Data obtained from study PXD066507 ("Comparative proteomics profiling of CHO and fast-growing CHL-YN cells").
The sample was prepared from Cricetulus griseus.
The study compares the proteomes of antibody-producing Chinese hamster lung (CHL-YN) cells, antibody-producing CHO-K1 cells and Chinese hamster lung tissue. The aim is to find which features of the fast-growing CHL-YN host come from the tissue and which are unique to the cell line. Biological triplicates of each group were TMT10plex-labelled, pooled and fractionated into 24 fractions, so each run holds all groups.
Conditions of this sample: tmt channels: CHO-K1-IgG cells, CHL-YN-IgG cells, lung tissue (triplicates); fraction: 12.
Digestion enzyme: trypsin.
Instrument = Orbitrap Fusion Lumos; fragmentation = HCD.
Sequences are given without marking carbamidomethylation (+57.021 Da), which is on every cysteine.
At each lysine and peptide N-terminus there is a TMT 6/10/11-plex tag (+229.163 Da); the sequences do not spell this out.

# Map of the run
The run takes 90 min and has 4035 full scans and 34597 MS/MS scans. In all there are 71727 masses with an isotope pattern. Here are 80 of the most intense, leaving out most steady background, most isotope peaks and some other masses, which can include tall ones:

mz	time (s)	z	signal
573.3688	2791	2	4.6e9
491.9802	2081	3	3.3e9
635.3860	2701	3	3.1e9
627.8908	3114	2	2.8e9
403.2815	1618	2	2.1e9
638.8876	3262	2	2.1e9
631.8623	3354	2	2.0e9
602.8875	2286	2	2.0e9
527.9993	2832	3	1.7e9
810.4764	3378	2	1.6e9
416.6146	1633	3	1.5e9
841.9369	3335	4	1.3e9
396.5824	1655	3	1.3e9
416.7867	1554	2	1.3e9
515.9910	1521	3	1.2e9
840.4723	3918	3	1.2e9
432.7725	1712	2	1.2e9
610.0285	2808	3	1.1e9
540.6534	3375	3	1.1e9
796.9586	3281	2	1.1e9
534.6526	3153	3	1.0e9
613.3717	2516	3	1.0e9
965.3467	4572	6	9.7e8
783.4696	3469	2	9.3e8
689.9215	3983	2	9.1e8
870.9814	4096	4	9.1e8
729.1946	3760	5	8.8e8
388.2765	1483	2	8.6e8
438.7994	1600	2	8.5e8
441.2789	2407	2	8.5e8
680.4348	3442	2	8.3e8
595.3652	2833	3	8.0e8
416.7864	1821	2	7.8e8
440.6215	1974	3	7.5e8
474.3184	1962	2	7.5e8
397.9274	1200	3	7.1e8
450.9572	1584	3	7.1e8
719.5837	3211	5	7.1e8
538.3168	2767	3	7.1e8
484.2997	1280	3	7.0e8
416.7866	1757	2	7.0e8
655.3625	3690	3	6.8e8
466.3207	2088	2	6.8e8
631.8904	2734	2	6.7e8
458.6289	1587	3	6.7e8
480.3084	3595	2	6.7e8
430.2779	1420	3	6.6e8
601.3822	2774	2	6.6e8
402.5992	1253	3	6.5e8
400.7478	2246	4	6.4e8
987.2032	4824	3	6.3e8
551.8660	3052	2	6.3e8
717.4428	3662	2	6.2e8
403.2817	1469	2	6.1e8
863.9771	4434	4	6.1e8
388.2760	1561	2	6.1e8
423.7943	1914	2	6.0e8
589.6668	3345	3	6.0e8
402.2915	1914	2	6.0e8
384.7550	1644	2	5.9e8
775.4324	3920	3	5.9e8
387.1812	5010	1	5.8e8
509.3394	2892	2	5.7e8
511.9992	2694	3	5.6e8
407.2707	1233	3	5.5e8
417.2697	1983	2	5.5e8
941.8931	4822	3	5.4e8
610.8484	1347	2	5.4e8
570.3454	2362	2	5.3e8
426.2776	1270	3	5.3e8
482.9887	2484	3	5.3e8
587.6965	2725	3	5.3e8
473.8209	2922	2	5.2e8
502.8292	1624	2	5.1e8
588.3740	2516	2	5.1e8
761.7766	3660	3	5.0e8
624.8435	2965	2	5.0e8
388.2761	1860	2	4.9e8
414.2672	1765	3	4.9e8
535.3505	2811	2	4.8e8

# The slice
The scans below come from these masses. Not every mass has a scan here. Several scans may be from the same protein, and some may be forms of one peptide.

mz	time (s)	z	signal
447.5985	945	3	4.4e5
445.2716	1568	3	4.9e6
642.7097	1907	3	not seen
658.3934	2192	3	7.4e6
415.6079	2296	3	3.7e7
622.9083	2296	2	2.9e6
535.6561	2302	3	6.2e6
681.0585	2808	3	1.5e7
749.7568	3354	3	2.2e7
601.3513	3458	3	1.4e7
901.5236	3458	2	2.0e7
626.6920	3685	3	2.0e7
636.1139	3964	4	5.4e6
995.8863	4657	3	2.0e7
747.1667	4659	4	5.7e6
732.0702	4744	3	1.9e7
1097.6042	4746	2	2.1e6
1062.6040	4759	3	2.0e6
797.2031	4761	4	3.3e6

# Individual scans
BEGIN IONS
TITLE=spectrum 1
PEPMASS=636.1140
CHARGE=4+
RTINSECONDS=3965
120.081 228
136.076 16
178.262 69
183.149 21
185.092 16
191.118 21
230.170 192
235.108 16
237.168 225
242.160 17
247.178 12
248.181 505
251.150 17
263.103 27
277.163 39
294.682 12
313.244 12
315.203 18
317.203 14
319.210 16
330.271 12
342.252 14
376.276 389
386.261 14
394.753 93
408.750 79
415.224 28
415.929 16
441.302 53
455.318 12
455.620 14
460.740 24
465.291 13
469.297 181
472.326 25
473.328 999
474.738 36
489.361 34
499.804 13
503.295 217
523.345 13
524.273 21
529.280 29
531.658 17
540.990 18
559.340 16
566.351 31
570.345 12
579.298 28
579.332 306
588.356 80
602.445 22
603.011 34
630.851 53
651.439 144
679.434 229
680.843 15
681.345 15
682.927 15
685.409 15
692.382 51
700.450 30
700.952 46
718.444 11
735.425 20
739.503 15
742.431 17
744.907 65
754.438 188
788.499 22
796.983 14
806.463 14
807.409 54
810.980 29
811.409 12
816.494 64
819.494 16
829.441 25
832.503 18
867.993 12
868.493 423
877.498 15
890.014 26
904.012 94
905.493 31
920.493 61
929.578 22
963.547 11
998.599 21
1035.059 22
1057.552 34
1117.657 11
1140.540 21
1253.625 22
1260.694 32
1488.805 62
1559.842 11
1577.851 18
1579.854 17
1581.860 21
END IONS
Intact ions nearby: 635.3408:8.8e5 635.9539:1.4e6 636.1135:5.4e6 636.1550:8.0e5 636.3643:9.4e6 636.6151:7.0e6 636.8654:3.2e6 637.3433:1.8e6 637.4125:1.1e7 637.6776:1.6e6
Candidate: Q(-nh3)KPIHLSFDIDAFDPK
Posterior probability: 65%
Matched peaks:
473.328: y2+
868.493: b11++
376.276: y1+
579.332: b11+++
120.081: Imm-F
237.168: y2++
503.295: b9+++
230.170: whole tag
754.438: b9++
904.012: b12++
588.356: y3+
603.011: b12+++
810.980: b10++
263.103: internal FD
1035.059: b14++
735.425: y4+
540.990: b10+++
251.150: internal IH
235.108: internal SF
415.929: b7+++
806.463: y5+
294.682: y3++
455.318: y2-H2O+
570.345: y3-H2O+

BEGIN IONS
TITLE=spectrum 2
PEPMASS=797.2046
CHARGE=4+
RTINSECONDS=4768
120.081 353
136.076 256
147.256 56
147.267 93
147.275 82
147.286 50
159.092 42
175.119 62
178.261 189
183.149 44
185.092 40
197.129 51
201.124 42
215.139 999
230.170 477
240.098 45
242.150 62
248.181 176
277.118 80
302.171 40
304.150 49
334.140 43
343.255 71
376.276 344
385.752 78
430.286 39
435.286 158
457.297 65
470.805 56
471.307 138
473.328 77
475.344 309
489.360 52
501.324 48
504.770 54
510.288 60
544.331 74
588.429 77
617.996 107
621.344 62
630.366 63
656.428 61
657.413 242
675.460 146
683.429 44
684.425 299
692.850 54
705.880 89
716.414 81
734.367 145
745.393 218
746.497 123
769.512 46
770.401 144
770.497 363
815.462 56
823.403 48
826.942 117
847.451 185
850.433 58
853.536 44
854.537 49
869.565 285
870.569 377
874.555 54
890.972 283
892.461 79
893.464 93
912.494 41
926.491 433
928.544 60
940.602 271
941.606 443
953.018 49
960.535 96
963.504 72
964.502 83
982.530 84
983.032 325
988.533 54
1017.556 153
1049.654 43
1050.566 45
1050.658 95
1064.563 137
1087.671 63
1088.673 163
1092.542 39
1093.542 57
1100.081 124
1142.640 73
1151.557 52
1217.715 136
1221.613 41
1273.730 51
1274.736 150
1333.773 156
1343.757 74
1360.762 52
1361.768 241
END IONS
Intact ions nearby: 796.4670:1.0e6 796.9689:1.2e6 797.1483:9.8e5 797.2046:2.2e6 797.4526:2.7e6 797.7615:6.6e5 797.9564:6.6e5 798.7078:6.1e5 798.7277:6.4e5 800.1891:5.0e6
Candidate: YLDSDTEKELQALYALQASIVK
Posterior probability: 99%
Matched peaks:
230.170: whole tag
926.491: b12++
376.276: y1+
983.032: b13++
475.344: y2+
890.972: b11++
136.076: Imm-Y
675.460: y4+
770.401: b9++
1064.563: b14++
1100.081: b15++
746.497: y5+
826.942: b10++
705.880: b8++
588.429: y3+
621.344: b3+
874.555: y6+
823.403: b5+

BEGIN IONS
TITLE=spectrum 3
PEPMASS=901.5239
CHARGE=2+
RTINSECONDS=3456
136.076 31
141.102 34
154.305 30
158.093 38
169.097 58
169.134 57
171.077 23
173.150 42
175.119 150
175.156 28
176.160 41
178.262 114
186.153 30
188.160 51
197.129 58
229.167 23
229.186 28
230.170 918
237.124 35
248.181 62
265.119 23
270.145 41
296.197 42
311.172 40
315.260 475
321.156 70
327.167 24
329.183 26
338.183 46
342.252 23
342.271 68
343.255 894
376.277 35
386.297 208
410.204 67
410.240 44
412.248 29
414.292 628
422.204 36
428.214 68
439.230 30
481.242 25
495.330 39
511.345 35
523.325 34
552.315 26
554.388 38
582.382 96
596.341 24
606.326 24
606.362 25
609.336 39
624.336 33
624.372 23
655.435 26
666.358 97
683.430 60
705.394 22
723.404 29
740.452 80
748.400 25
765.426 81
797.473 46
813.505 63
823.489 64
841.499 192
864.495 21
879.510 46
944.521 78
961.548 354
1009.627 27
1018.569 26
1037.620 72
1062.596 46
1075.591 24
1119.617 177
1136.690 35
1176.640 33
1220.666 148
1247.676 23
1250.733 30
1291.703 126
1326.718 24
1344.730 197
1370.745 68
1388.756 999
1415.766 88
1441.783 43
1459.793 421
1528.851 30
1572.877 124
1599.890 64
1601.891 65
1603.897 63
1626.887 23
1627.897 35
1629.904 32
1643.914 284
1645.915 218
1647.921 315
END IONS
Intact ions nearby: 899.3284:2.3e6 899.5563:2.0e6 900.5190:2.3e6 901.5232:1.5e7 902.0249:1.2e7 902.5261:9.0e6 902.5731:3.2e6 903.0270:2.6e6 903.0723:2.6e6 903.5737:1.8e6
Candidate: LAPATGTPVVGGLTYR
Posterior probability: 99%
Matched peaks:
1388.756: y14+
230.170: whole tag
343.255: b1+
414.292: b2+
315.260: a1+
1459.793: y15+
961.548: y9+
386.297: a2+
841.499: b7+
1119.617: y11+
175.119: y1+
1220.666: y12+
1291.703: y13+
666.358: y6+
582.382: b4+
765.426: y7+
740.452: b6+
944.521: y9-NH3+
1037.620: b9+
321.156: y2-NH3+
1370.745: y14-H2O+
428.214: internal PATGT
823.489: b7-H2O+
813.505: a7+
683.430: b5+
169.097: internal AP
197.129: internal PV
169.134: internal PV-CO
338.183: y2+
1062.596: y10+
410.240: internal PVVGG
1441.783: y15-H2O+
296.197: internal PVV
270.145: internal PAT
609.336: y5+
158.093: y1-NH3+
554.388: a4+
422.204: y3-NH3+
511.345: b3+
1136.690: b10+
237.124: internal TY-CO
141.102: internal AP-CO
523.325: internal PVVGGL
136.076: Imm-Y
439.230: y3+
1250.733: b12+
1009.627: a9+
552.315: y4+
329.183: internal GGLT
655.435: a5+
748.400: y7-NH3+
327.167: internal PATG
265.119: internal TY
864.495: y8+

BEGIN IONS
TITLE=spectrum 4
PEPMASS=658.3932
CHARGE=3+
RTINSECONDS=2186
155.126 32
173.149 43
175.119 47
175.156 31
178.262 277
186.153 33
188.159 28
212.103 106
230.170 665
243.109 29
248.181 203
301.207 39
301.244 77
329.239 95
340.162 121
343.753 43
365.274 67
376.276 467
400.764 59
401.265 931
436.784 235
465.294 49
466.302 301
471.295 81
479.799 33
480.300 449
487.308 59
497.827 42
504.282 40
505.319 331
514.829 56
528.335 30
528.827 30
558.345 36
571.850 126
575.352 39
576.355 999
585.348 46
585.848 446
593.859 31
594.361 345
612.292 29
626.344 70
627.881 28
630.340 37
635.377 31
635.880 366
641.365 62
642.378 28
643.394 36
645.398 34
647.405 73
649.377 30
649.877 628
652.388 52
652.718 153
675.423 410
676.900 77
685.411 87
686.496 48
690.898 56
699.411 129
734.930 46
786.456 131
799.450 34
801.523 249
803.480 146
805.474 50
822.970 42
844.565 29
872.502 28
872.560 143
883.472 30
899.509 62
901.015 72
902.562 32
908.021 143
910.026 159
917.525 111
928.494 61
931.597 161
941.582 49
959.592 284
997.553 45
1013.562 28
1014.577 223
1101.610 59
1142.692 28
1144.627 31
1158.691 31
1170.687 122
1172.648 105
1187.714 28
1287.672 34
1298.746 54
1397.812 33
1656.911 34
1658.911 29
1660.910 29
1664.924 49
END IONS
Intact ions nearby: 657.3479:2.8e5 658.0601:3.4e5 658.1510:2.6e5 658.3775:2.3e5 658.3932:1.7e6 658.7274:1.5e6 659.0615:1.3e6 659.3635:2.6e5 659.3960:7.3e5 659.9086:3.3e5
Candidate: VKDASPNQVAEK
Posterior probability: 99%
Matched peaks:
576.355: y3+
401.265: b3++
230.170: whole tag
649.877: b8++
376.276: y1+
480.300: b5++
585.848: b7++
675.423: y4+
505.319: y2+
959.592: b5+
801.523: b3+
436.784: b4++
1014.577: y7+
931.597: a5+
652.718: precursor-NH3+++
803.480: y5+
872.560: b4+
786.456: y5-NH3+
699.411: b9++
1170.687: b7+
340.162: internal PNQ
917.525: y6+
212.103: internal PN
1172.648: y9+
329.239: b1+
471.295: b5-H2O++
301.244: a1+
641.365: b8-NH3++
899.509: y6-H2O+
487.308: y2-H2O+
1101.610: y8+
690.898: b9-NH3++
1298.746: b8+
652.388: precursor-H2O+++
941.582: b5-H2O+
686.496: b2+
734.930: b10++
997.553: y7-NH3+
343.753: b2++
822.970: y11++
558.345: y3-H2O+
799.450: b11++
1287.672: y10+
1397.812: b9+
528.827: b6++
243.109: internal NQ
844.565: a4+
1142.692: a7+

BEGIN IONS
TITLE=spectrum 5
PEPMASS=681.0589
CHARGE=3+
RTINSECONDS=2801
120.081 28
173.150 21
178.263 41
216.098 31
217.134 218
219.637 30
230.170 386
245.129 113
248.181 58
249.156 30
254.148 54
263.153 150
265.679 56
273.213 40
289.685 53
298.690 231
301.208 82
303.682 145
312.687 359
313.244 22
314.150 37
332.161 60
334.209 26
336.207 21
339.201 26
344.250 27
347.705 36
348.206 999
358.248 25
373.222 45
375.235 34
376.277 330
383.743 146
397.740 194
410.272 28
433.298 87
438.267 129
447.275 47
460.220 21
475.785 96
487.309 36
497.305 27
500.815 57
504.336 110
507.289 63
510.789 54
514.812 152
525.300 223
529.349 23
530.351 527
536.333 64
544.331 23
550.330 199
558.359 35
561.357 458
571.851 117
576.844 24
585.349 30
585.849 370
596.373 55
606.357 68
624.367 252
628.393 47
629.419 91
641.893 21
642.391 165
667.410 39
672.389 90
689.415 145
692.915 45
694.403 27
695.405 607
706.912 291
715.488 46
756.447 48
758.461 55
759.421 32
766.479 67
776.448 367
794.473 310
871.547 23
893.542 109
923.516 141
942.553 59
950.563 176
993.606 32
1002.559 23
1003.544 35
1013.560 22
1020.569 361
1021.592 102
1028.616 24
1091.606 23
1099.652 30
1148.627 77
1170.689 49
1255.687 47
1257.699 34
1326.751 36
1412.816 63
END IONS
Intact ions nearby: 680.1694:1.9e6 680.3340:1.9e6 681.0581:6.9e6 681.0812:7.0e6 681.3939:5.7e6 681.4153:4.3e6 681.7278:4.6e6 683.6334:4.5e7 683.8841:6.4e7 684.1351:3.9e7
Candidate: AHSVAVVGAPFSQGQK
Posterior probability: 99%
Matched peaks:
348.206: b5++
695.405: b5+
561.357: y3+
230.170: whole tag
776.448: y5+
1020.569: y7+
312.687: b4++
376.277: y1+
794.473: b6+
624.367: b4+
525.300: b3+
217.134: internal PF-CO
397.740: b6++
950.563: b8+
263.153: b3++
303.682: b4-H2O++
689.415: y4+
923.516: y6+
438.267: b2+
245.129: internal PF
504.336: y2+
893.542: b7+
1021.592: b9+
475.785: b8++
672.389: y4-NH3+
301.208: b1+
1148.627: y9+
606.357: b4-H2O+
766.479: a6+
507.289: b3-H2O+
332.161: internal PFS
596.373: a4+
254.148: b3-H2O++
510.789: y7++
447.275: b7++
273.213: a1+
667.410: a5+
314.150: internal PFS-H2O
487.309: y2-NH3+
1003.544: y7-NH3+
993.606: a9+
759.421: y5-NH3+
216.098: internal SQ
219.637: b2++
120.081: Imm-F
410.272: a2+
497.305: a3+
339.201: b5-H2O++
1091.606: y8+
1002.559: y7-H2O+
544.331: y3-NH3+
460.220: internal PFSQ

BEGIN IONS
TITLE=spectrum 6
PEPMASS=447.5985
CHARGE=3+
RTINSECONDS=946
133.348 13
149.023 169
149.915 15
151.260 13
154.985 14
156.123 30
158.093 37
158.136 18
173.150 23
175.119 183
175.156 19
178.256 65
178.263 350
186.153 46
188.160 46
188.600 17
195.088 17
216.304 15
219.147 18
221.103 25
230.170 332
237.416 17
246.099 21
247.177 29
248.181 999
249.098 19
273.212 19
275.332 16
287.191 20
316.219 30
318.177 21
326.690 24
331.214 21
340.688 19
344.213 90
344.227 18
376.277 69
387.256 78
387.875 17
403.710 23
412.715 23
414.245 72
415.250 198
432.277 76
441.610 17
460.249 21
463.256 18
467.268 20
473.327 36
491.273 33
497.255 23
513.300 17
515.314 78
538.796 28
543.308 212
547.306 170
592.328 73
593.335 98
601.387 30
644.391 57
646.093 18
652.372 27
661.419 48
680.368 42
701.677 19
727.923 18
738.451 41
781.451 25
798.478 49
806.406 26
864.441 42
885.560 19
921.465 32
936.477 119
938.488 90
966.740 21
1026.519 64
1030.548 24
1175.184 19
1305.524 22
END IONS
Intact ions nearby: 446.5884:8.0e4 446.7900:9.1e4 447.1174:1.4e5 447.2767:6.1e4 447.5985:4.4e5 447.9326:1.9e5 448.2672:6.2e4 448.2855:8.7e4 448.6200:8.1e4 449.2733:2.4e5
Candidate: NAQHKER
Posterior probability: 95%
Matched peaks:
230.170: whole tag
543.308: b3+
415.250: b2+
175.119: y1+
344.213: b1+
515.314: a3+
387.256: a2+
644.391: y3-NH3+
798.478: y4+
661.419: y3+
680.368: b4+
158.093: y1-NH3+
316.219: a1+
652.372: a4+
781.451: y4-NH3+
331.214: y3++
340.688: b4++

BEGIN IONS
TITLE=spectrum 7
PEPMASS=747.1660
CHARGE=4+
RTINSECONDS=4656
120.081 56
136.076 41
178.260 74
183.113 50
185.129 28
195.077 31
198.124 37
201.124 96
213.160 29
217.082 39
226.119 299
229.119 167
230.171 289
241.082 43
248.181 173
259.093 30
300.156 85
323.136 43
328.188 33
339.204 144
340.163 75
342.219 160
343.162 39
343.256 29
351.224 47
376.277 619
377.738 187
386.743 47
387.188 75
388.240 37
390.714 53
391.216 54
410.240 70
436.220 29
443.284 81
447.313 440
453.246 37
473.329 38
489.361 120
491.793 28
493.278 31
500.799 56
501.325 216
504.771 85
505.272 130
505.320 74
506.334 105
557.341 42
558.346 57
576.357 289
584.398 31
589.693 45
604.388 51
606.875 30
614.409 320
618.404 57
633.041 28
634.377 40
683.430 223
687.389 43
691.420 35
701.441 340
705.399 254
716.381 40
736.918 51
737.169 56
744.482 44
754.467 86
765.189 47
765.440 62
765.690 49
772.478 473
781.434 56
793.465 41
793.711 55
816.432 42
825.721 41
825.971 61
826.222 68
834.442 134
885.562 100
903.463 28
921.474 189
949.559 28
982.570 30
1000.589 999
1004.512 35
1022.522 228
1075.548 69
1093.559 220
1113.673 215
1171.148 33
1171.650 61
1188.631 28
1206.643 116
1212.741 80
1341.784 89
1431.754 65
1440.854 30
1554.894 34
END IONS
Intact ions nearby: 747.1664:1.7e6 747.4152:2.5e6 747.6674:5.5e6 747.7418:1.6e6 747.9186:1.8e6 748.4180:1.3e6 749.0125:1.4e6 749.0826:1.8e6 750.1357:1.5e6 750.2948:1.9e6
Candidate: TGLLSALDLVEVNPQLATSEEEAK
Posterior probability: 99%
Matched peaks:
1000.589: b8+
376.277: y1+
772.478: b6+
447.313: y2+
701.441: b5+
614.409: b4+
226.119: internal PQ
576.357: y3+
230.171: whole tag
705.399: y4+
1022.522: y7+
683.430: b5-H2O+
1093.559: y8+
501.325: b3+
1113.673: b9+
921.474: y6+
229.119: internal LD
339.204: internal PQL
834.442: y5+
1206.643: y9+
885.562: b7+
201.124: internal LS
1341.784: b11+
754.467: b6-H2O+
300.156: internal ALD
1212.741: b10+
387.188: internal SALD
340.163: internal NPQ
410.240: internal PQLA
1075.548: y8-H2O+
1431.754: y11+
558.346: y3-H2O+
183.113: internal LS-H2O
744.482: a6+
687.389: y4-H2O+
241.082: internal EE-H2O
816.432: y5-H2O+
716.381: y11++
343.162: internal EVN
217.082: internal SE
473.329: a3+
453.246: internal NPQL
388.240: b2+
198.124: internal PQ-CO
1004.512: y7-H2O+
1554.894: b13+
328.188: internal DLV
1440.854: b12+
982.570: b8-H2O+
259.093: internal EE
213.160: internal LV
185.129: internal AL
1188.631: y9-H2O+
903.463: y6-H2O+

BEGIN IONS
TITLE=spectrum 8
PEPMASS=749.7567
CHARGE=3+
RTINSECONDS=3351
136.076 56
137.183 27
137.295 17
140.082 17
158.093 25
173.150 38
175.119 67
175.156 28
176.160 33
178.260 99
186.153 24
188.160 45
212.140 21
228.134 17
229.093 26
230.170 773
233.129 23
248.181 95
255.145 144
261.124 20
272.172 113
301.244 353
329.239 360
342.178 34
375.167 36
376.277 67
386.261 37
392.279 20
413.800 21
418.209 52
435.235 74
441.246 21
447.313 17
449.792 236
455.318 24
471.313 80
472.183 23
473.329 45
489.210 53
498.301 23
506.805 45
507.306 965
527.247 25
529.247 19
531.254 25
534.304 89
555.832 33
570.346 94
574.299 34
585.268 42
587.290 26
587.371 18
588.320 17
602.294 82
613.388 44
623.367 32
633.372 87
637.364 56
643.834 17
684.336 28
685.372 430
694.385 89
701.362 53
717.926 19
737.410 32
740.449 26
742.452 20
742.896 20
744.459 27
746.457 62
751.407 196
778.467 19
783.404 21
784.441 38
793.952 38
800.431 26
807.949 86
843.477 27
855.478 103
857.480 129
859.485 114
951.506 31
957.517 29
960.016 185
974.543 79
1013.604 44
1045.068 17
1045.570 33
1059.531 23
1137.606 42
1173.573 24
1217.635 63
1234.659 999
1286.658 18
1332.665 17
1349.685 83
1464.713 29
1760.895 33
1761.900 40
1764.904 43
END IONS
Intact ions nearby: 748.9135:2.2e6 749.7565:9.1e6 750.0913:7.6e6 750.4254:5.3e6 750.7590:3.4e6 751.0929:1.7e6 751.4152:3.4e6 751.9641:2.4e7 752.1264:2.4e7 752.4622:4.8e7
Candidate: VPKDDPYNNLVVYPR
Posterior probability: 99%
Matched peaks:
1234.659: y10+
507.306: b5++
230.170: whole tag
685.372: internal PKDD
329.239: b1+
301.244: a1+
449.792: b4++
751.407: b9++
960.016: y14++
255.145: y2-NH3+
857.480: b11++
272.172: y2+
570.346: internal PKD
534.304: y4+
694.385: b8++
633.372: y5+
807.949: b10++
1349.685: y11+
602.294: internal PYNNL
974.543: y8+
435.235: y3+
175.119: y1+
1217.635: y10-NH3+
746.457: y6+
136.076: Imm-Y
637.364: b7++
489.210: internal PYNN
701.362: internal PYNNLV
418.209: y3-NH3+
1013.604: b5+
1137.606: y9+
375.167: internal PYN
342.178: internal NNL
555.832: b6++
951.506: y14-NH3++
957.517: y8-NH3+
1464.713: y12+
843.477: y7-NH3+
229.093: internal NN
158.093: y1-NH3+
455.318: internal PK
233.129: internal PY-CO
498.301: b5-H2O++
441.246: internal NNLV
261.124: internal PY
392.279: b3++
742.896: b9-NH3++
1332.665: y11-NH3+
228.134: internal NL
588.320: internal KDD

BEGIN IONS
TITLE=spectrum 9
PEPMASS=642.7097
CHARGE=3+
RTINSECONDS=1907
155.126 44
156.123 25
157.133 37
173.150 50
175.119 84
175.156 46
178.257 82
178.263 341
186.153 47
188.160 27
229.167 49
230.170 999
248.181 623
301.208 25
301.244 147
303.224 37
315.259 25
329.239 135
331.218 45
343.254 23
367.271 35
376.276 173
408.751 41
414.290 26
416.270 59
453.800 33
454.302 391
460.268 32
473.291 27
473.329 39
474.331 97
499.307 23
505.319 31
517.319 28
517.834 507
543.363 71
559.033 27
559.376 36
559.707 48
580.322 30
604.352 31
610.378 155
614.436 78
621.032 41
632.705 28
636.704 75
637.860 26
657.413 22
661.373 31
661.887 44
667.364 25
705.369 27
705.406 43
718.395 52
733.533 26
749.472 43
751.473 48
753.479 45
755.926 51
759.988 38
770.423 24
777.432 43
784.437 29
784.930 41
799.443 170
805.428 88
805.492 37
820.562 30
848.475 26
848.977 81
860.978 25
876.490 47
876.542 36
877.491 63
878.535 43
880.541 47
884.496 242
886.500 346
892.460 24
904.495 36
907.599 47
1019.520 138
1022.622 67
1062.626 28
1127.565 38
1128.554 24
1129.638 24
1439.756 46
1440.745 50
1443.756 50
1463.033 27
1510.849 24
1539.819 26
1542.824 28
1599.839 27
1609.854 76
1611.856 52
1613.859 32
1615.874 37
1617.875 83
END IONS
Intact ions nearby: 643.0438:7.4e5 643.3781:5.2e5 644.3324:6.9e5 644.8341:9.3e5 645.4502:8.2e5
Candidate: VSTSGGSVDSSKK
Posterior probability: 99%
Matched peaks:
230.170: whole tag
454.302: y4++
376.276: y1+
799.443: y12++
301.244: a1+
1019.520: b9+
329.239: b1+
805.428: b7+
636.704: precursor-H2O+++
1022.622: y5+
416.270: b2+
718.395: b6+
755.926: y11++
907.599: y4+
661.887: y9++
705.406: y10++
777.432: a7+
904.495: b8+
367.271: y2++
604.352: b4+
661.373: b5+
820.562: y3+
517.319: b3+
733.533: y2+
1510.849: y11+
499.307: b3-H2O+

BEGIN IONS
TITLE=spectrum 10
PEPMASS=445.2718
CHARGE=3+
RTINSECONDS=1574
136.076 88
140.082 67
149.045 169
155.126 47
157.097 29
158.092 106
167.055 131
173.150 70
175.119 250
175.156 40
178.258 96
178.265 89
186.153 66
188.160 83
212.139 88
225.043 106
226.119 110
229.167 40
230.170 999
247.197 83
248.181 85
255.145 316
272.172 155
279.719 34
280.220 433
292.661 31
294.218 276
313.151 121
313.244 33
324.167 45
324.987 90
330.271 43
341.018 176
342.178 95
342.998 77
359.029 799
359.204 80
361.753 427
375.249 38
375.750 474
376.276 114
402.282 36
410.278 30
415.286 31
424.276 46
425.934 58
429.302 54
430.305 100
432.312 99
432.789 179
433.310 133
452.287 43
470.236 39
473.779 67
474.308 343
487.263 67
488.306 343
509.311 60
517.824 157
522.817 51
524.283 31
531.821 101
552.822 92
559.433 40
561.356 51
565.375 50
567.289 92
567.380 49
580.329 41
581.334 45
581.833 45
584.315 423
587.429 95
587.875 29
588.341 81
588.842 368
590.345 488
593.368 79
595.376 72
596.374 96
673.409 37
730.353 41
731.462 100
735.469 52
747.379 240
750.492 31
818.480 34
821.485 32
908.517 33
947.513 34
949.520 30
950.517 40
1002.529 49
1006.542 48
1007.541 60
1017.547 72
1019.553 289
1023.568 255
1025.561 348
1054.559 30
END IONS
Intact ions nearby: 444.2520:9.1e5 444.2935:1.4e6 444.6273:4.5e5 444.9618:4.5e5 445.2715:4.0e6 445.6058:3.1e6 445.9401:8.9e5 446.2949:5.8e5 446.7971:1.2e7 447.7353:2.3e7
Candidate: KYPQSPR
Posterior probability: 99%
Matched peaks:
230.170: whole tag
375.750: b2++
584.315: y5+
488.306: b4++
255.145: y2-NH3+
294.218: b1++
175.119: y1+
747.379: y6+
272.172: y2+
313.151: internal PQS
158.092: y1-NH3+
531.821: b5++
587.429: b1+
342.178: y3-NH3+
567.289: y5-NH3+
136.076: Imm-Y
359.204: y3+
487.263: y4+
522.817: b5-H2O++
424.276: b3++
730.353: y6-NH3+
559.433: a1+
470.236: y4-NH3+
750.492: b2+
292.661: y5++

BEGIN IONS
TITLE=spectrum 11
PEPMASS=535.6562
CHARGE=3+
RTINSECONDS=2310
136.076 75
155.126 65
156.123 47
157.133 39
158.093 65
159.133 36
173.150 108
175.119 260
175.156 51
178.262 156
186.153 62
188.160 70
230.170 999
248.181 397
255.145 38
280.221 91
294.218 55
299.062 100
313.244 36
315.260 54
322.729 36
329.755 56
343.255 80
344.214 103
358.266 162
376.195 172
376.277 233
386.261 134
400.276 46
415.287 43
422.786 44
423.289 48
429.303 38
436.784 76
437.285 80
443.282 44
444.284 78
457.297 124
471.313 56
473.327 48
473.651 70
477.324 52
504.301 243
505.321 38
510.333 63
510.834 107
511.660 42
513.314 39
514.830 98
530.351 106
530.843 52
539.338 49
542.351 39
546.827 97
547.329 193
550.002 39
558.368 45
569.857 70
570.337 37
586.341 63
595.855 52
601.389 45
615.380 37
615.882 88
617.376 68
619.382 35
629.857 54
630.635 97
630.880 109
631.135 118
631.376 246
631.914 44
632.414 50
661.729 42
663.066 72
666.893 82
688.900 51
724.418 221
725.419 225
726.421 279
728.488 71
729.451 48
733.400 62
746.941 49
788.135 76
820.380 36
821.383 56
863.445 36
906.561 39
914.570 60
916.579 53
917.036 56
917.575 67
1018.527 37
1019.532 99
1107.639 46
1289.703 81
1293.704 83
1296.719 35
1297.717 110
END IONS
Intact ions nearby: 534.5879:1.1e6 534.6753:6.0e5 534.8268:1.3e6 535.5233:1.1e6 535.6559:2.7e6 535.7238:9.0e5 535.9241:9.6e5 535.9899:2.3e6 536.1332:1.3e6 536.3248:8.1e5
Candidate: KGVEYGPAAVR
Posterior probability: 90%
Matched peaks:
230.170: whole tag
175.119: y1+
546.827: b6++
437.285: b4++ isotope
436.784: b4++
136.076: Imm-Y
158.093: y1-NH3+
733.400: y7+
294.218: b1++
513.314: y5+
1018.527: y10+
570.337: y6+
322.729: b2++

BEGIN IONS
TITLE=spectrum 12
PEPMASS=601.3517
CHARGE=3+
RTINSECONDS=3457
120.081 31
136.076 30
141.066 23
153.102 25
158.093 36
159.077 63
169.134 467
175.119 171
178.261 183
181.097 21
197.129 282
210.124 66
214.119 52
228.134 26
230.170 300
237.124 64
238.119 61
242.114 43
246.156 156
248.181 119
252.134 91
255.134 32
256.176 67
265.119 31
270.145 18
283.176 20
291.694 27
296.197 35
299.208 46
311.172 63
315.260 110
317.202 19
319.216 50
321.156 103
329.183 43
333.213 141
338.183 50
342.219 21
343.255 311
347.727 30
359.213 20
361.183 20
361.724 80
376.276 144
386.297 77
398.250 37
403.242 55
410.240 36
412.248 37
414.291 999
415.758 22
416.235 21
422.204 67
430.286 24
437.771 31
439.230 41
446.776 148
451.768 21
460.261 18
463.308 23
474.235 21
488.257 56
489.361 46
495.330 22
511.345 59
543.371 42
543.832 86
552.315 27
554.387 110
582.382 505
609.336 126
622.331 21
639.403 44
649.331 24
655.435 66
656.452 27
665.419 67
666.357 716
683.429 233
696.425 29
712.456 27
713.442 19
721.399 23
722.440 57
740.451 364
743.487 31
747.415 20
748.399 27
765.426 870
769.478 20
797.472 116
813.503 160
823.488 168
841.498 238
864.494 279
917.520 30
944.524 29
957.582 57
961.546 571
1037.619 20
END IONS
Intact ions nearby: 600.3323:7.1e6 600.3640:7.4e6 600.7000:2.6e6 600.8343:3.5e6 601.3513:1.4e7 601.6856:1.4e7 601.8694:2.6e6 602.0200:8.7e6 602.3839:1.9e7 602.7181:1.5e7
The same neutral mass as scan 3, at another charge and at about the same time. Shared peaks include scan 3's y2+, y3+, y4+, y5+, y6+, y7+, y8+ and y9+.
Candidate: LAPATGTPVVGGLTYR
Posterior probability: 99%
Matched peaks:
414.291: b2+
765.426: y7+
666.357: y6+
961.546: y9+
582.382: b4+
169.134: internal PV-CO
740.451: b6+
343.255: b1+
230.170: whole tag
197.129: internal PV
864.494: y8+
841.498: b7+
683.429: b5+
175.119: y1+
823.488: b7-H2O+
813.503: a7+
609.336: y5+
554.387: a4+
315.260: a1+
321.156: y2-NH3+
252.134: internal PAT-H2O
386.297: a2+
665.419: b5-H2O+
422.204: y3-NH3+
655.435: a5+
237.124: internal TY-CO
159.077: internal TG
511.345: b3+
722.440: b6-H2O+
214.119: internal VGG
338.183: y2+
329.183: internal GGLT
439.230: y3+
410.240: internal PVVGG
158.093: y1-NH3+
296.197: internal PVV
265.119: internal TY
136.076: Imm-Y
944.524: y9-NH3+
712.456: a6+
552.315: y4+
748.399: y7-NH3+
228.134: internal GGL
649.331: y6-NH3+
721.399: y15-H2O++
141.066: internal TG-H2O
1037.619: b9+
747.415: y7-H2O+
270.145: internal PAT

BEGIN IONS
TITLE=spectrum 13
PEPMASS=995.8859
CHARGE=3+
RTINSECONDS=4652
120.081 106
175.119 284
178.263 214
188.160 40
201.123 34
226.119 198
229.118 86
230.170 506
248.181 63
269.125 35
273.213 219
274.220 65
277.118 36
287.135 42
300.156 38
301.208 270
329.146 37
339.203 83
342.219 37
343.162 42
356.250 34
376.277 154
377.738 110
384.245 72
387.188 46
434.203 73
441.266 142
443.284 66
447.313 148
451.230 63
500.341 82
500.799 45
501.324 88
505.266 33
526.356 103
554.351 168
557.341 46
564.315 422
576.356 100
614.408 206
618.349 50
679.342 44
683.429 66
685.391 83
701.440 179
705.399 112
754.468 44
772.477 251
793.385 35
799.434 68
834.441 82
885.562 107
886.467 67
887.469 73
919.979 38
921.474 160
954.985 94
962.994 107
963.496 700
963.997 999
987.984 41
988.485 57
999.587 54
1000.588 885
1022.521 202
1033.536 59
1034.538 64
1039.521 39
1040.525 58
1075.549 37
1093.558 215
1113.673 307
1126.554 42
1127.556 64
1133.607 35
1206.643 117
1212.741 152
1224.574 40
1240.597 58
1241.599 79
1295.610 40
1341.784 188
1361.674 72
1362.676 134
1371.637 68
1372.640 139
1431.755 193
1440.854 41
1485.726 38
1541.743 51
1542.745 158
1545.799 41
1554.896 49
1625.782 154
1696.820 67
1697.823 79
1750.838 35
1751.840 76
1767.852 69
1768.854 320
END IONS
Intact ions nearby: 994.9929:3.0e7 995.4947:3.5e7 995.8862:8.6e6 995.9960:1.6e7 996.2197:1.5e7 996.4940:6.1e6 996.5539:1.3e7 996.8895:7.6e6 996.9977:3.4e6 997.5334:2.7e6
Same neutral mass as scan 7, in a different charge state and at about the same time. Recurring here: scan 7's y3+, y4+, y5+, y6+, y7+, y8+, y9+ and y11+.
Candidate: TGLLSALDLVEVNPQLATSEEEAK
Posterior probability: 99%
Matched peaks:
1000.588: b8+
230.170: whole tag
1113.673: b9+
772.477: b6+
1093.558: y8+
614.408: b4+
1022.521: y7+
1431.755: y11+
1341.784: b11+
701.440: b5+
921.474: y6+
376.277: y1+
1212.741: b10+
447.313: y2+
1206.643: y9+
705.399: y4+
885.562: b7+
576.356: y3+
501.324: b3+
339.203: internal PQL
834.441: y5+
683.429: b5-H2O+
1554.896: b13+
387.188: internal SALD
754.468: b6-H2O+
343.162: internal EVN
1545.799: y12+
1440.854: b12+
300.156: internal ALD
1075.549: y8-H2O+

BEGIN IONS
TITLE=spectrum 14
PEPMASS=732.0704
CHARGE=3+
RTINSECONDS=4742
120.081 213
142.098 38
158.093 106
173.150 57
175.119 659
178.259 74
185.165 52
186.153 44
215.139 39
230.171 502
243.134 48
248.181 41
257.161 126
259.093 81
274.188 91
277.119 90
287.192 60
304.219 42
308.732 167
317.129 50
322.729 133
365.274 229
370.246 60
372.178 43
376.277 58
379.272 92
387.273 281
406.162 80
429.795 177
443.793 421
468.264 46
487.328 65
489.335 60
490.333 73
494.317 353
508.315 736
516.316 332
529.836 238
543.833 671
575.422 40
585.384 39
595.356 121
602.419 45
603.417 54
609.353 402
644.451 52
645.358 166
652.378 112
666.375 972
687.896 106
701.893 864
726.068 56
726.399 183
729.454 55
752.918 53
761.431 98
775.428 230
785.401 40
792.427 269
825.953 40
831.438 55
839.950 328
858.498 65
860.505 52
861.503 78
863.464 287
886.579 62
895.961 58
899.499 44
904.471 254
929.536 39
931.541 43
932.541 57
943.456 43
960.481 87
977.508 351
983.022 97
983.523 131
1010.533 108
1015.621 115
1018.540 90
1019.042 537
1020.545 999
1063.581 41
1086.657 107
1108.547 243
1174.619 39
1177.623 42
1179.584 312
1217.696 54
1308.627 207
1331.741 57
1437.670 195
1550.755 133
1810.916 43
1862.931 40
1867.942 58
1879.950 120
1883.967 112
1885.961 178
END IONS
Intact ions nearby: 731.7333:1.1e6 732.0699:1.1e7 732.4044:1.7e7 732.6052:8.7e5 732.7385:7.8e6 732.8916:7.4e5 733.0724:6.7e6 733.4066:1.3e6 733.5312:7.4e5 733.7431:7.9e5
Candidate: GKIEEAMNAFEELVR
Posterior probability: 99%
Matched peaks:
666.375: b8++
701.893: b9++
508.315: b5++
543.833: b6++
175.119: y1+
230.171: whole tag
443.793: b4++
609.353: b7++
977.508: y8+
516.316: y4+
839.950: b11++
1179.584: y10+
863.464: y7+
387.273: y3+
792.427: y6+
904.471: b12++
1108.547: y9+
775.428: b10++
120.081: Imm-F
1308.627: y11+
1437.670: y12+
726.399: precursor-NH3+++
645.358: y5+
322.729: b2++
1550.755: y13+
257.161: y2-NH3+
1015.621: b5+
1086.657: b6+
158.093: y1-NH3+
379.272: b3++
274.188: y2+
277.119: internal FE
960.481: y8-NH3+
259.093: internal EE
406.162: internal FEE
886.579: b4+
370.246: y3-NH3+
287.192: b1+
895.961: b12-NH3++
1331.741: b8+
726.068: precursor-H2O+++
831.438: b11-NH3++
1217.696: b7+
644.451: b2+
317.129: internal AMN
243.134: internal IE
372.178: internal IEE
215.139: internal IE-CO

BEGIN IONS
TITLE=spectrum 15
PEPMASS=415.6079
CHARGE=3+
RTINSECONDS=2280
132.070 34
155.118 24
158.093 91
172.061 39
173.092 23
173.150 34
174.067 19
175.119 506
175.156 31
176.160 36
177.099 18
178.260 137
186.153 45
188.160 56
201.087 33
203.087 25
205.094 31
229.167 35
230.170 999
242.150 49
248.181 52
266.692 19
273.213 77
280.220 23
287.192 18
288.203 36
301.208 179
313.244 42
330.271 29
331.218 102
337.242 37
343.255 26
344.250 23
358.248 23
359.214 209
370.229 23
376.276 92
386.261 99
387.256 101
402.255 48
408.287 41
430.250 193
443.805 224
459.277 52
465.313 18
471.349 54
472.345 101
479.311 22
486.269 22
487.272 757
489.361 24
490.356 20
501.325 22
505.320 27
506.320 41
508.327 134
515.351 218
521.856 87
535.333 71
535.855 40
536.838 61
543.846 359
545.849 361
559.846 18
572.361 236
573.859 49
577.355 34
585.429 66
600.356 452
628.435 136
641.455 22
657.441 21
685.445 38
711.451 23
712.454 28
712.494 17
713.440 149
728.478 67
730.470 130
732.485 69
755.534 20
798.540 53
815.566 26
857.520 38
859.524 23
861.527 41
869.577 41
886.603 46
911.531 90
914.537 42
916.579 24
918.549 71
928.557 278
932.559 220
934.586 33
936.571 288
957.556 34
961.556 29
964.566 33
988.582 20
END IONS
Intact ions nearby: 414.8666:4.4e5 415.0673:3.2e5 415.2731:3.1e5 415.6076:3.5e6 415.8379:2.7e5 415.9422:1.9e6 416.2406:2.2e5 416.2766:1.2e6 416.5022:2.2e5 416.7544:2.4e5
Candidate: EAGLLKR
Posterior probability: 98%
Matched peaks:
230.170: whole tag
487.272: b3+
175.119: y1+
600.356: b4+
572.361: a4+
443.805: y6++
515.351: y2-NH3+
359.214: b1+
430.250: b2+
713.440: b5+
628.435: y3-NH3+
331.218: a1+
158.093: y1-NH3+
798.540: y5-NH3+
459.277: a3+
242.150: internal AGL
402.255: a2+
886.603: y6+
408.287: y5++
869.577: y6-NH3+
535.855: b6++
685.445: a5+
815.566: y5+
641.455: internal GLLK
266.692: y2++

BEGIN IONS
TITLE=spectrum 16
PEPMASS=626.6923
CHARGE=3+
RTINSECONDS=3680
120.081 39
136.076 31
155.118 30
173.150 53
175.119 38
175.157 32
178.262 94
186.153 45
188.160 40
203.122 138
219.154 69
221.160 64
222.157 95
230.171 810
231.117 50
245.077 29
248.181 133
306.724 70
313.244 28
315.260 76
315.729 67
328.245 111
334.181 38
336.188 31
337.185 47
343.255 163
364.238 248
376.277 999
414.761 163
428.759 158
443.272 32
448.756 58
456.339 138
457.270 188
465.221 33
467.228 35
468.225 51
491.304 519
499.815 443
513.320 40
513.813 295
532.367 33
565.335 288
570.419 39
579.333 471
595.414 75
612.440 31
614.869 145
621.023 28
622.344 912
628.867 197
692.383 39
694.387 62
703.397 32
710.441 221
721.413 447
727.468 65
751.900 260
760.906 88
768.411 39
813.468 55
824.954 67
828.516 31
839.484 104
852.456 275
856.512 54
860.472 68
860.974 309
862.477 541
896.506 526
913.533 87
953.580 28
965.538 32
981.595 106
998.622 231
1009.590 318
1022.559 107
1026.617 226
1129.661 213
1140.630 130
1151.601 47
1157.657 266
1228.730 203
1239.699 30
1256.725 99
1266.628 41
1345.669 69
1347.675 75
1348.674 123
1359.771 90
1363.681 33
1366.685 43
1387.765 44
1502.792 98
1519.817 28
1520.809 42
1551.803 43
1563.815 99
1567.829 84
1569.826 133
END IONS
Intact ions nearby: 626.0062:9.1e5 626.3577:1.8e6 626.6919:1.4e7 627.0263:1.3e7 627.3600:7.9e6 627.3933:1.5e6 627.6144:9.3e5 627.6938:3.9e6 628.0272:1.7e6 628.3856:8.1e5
Candidate: LIRDEGLMVMDK
Posterior probability: 99%
Matched peaks:
376.277: y1+
622.344: y3+
230.171: whole tag
896.506: b6-NH3+
491.304: y2+
579.333: b8++
721.413: y4+
1009.590: b7-NH3+
513.813: b7++
852.456: y5+
1157.657: b8+
751.900: b11++
364.238: b4++
998.622: a7+
1026.617: b7+
710.441: b4-NH3+
1129.661: a8+
1228.730: a9+
628.867: b9++
457.270: b6++
343.255: b1+
428.759: b5++
203.122: internal MV-CO
456.339: b2+
1140.630: b8-NH3+
1022.559: y7+
839.484: b5-NH3+
1256.725: b9+
1502.792: b11+
1359.771: a10+
913.533: b6+
315.260: a1+
595.414: b3-NH3+
306.724: b3++
727.468: b4+
694.387: b10++
448.756: b6-NH3++
856.512: b5+
231.117: internal MV
1151.601: y8+
1387.765: b10+
1266.628: y9+
768.411: y11++
703.397: y4-H2O+
965.538: y6+
612.440: b3+
828.516: a5+
1239.699: b9-NH3+
245.077: internal DE

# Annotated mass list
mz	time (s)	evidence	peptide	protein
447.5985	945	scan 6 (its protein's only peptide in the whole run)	NAQHKER	Dnhd1 (rests on one peptide)
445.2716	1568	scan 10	KYPQSPR	Asph
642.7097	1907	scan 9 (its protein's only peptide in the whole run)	VSTSGGSVDSSKK	Med1 (rests on one peptide)
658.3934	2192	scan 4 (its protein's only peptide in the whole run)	VKDASPNQVAEK	MPN domain-containing protein (A0A8C2MY42) (rests on one peptide)
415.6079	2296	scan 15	EAGLLKR	Arg2
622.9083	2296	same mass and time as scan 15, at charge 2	EAGLLKR	Arg2
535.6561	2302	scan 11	KGVEYGPAAVR	Arg2
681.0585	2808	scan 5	AHSVAVVGAPFSQGQK	Arg2
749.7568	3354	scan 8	VPKDDPYNNLVVYPR	Arg2
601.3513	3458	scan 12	LAPATGTPVVGGLTYR	Arg2
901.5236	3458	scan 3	LAPATGTPVVGGLTYR	Arg2
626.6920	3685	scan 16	LIRDEGLMVMDK	Asph
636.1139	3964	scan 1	Q(-nh3)KPIHLSFDIDAFDPK (uncertain)	Arg2, if the peptide is right
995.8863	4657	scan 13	TGLLSALDLVEVNPQLATSEEEAK	Arg2
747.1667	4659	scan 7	TGLLSALDLVEVNPQLATSEEEAK	Arg2
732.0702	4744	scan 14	GKIEEAMNAFEELVR	Asph
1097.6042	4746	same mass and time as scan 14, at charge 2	GKIEEAMNAFEELVR	Asph
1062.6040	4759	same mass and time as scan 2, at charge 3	YLDSDTEKELQALYALQASIVK	Eif4g3
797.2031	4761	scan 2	YLDSDTEKELQALYALQASIVK	Eif4g3

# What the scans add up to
- Scans 3, 5, 7, 8, 11, 12, 13 and 15: 6 peptides of Arginase (Arg2, A0A061I0U3). These scans cover residues 23-38, 40-57, 76-90, 259-274 and 286-309 of its 354 residues. Scan 1 may belong here too.
- Scans 10, 14 and 16: 3 peptides of Aspartyl/asparaginyl beta-hydroxylase (Asph, A0A8C2MVD9). These scans cover residues 340-361 and 581-592 of its 743 residues.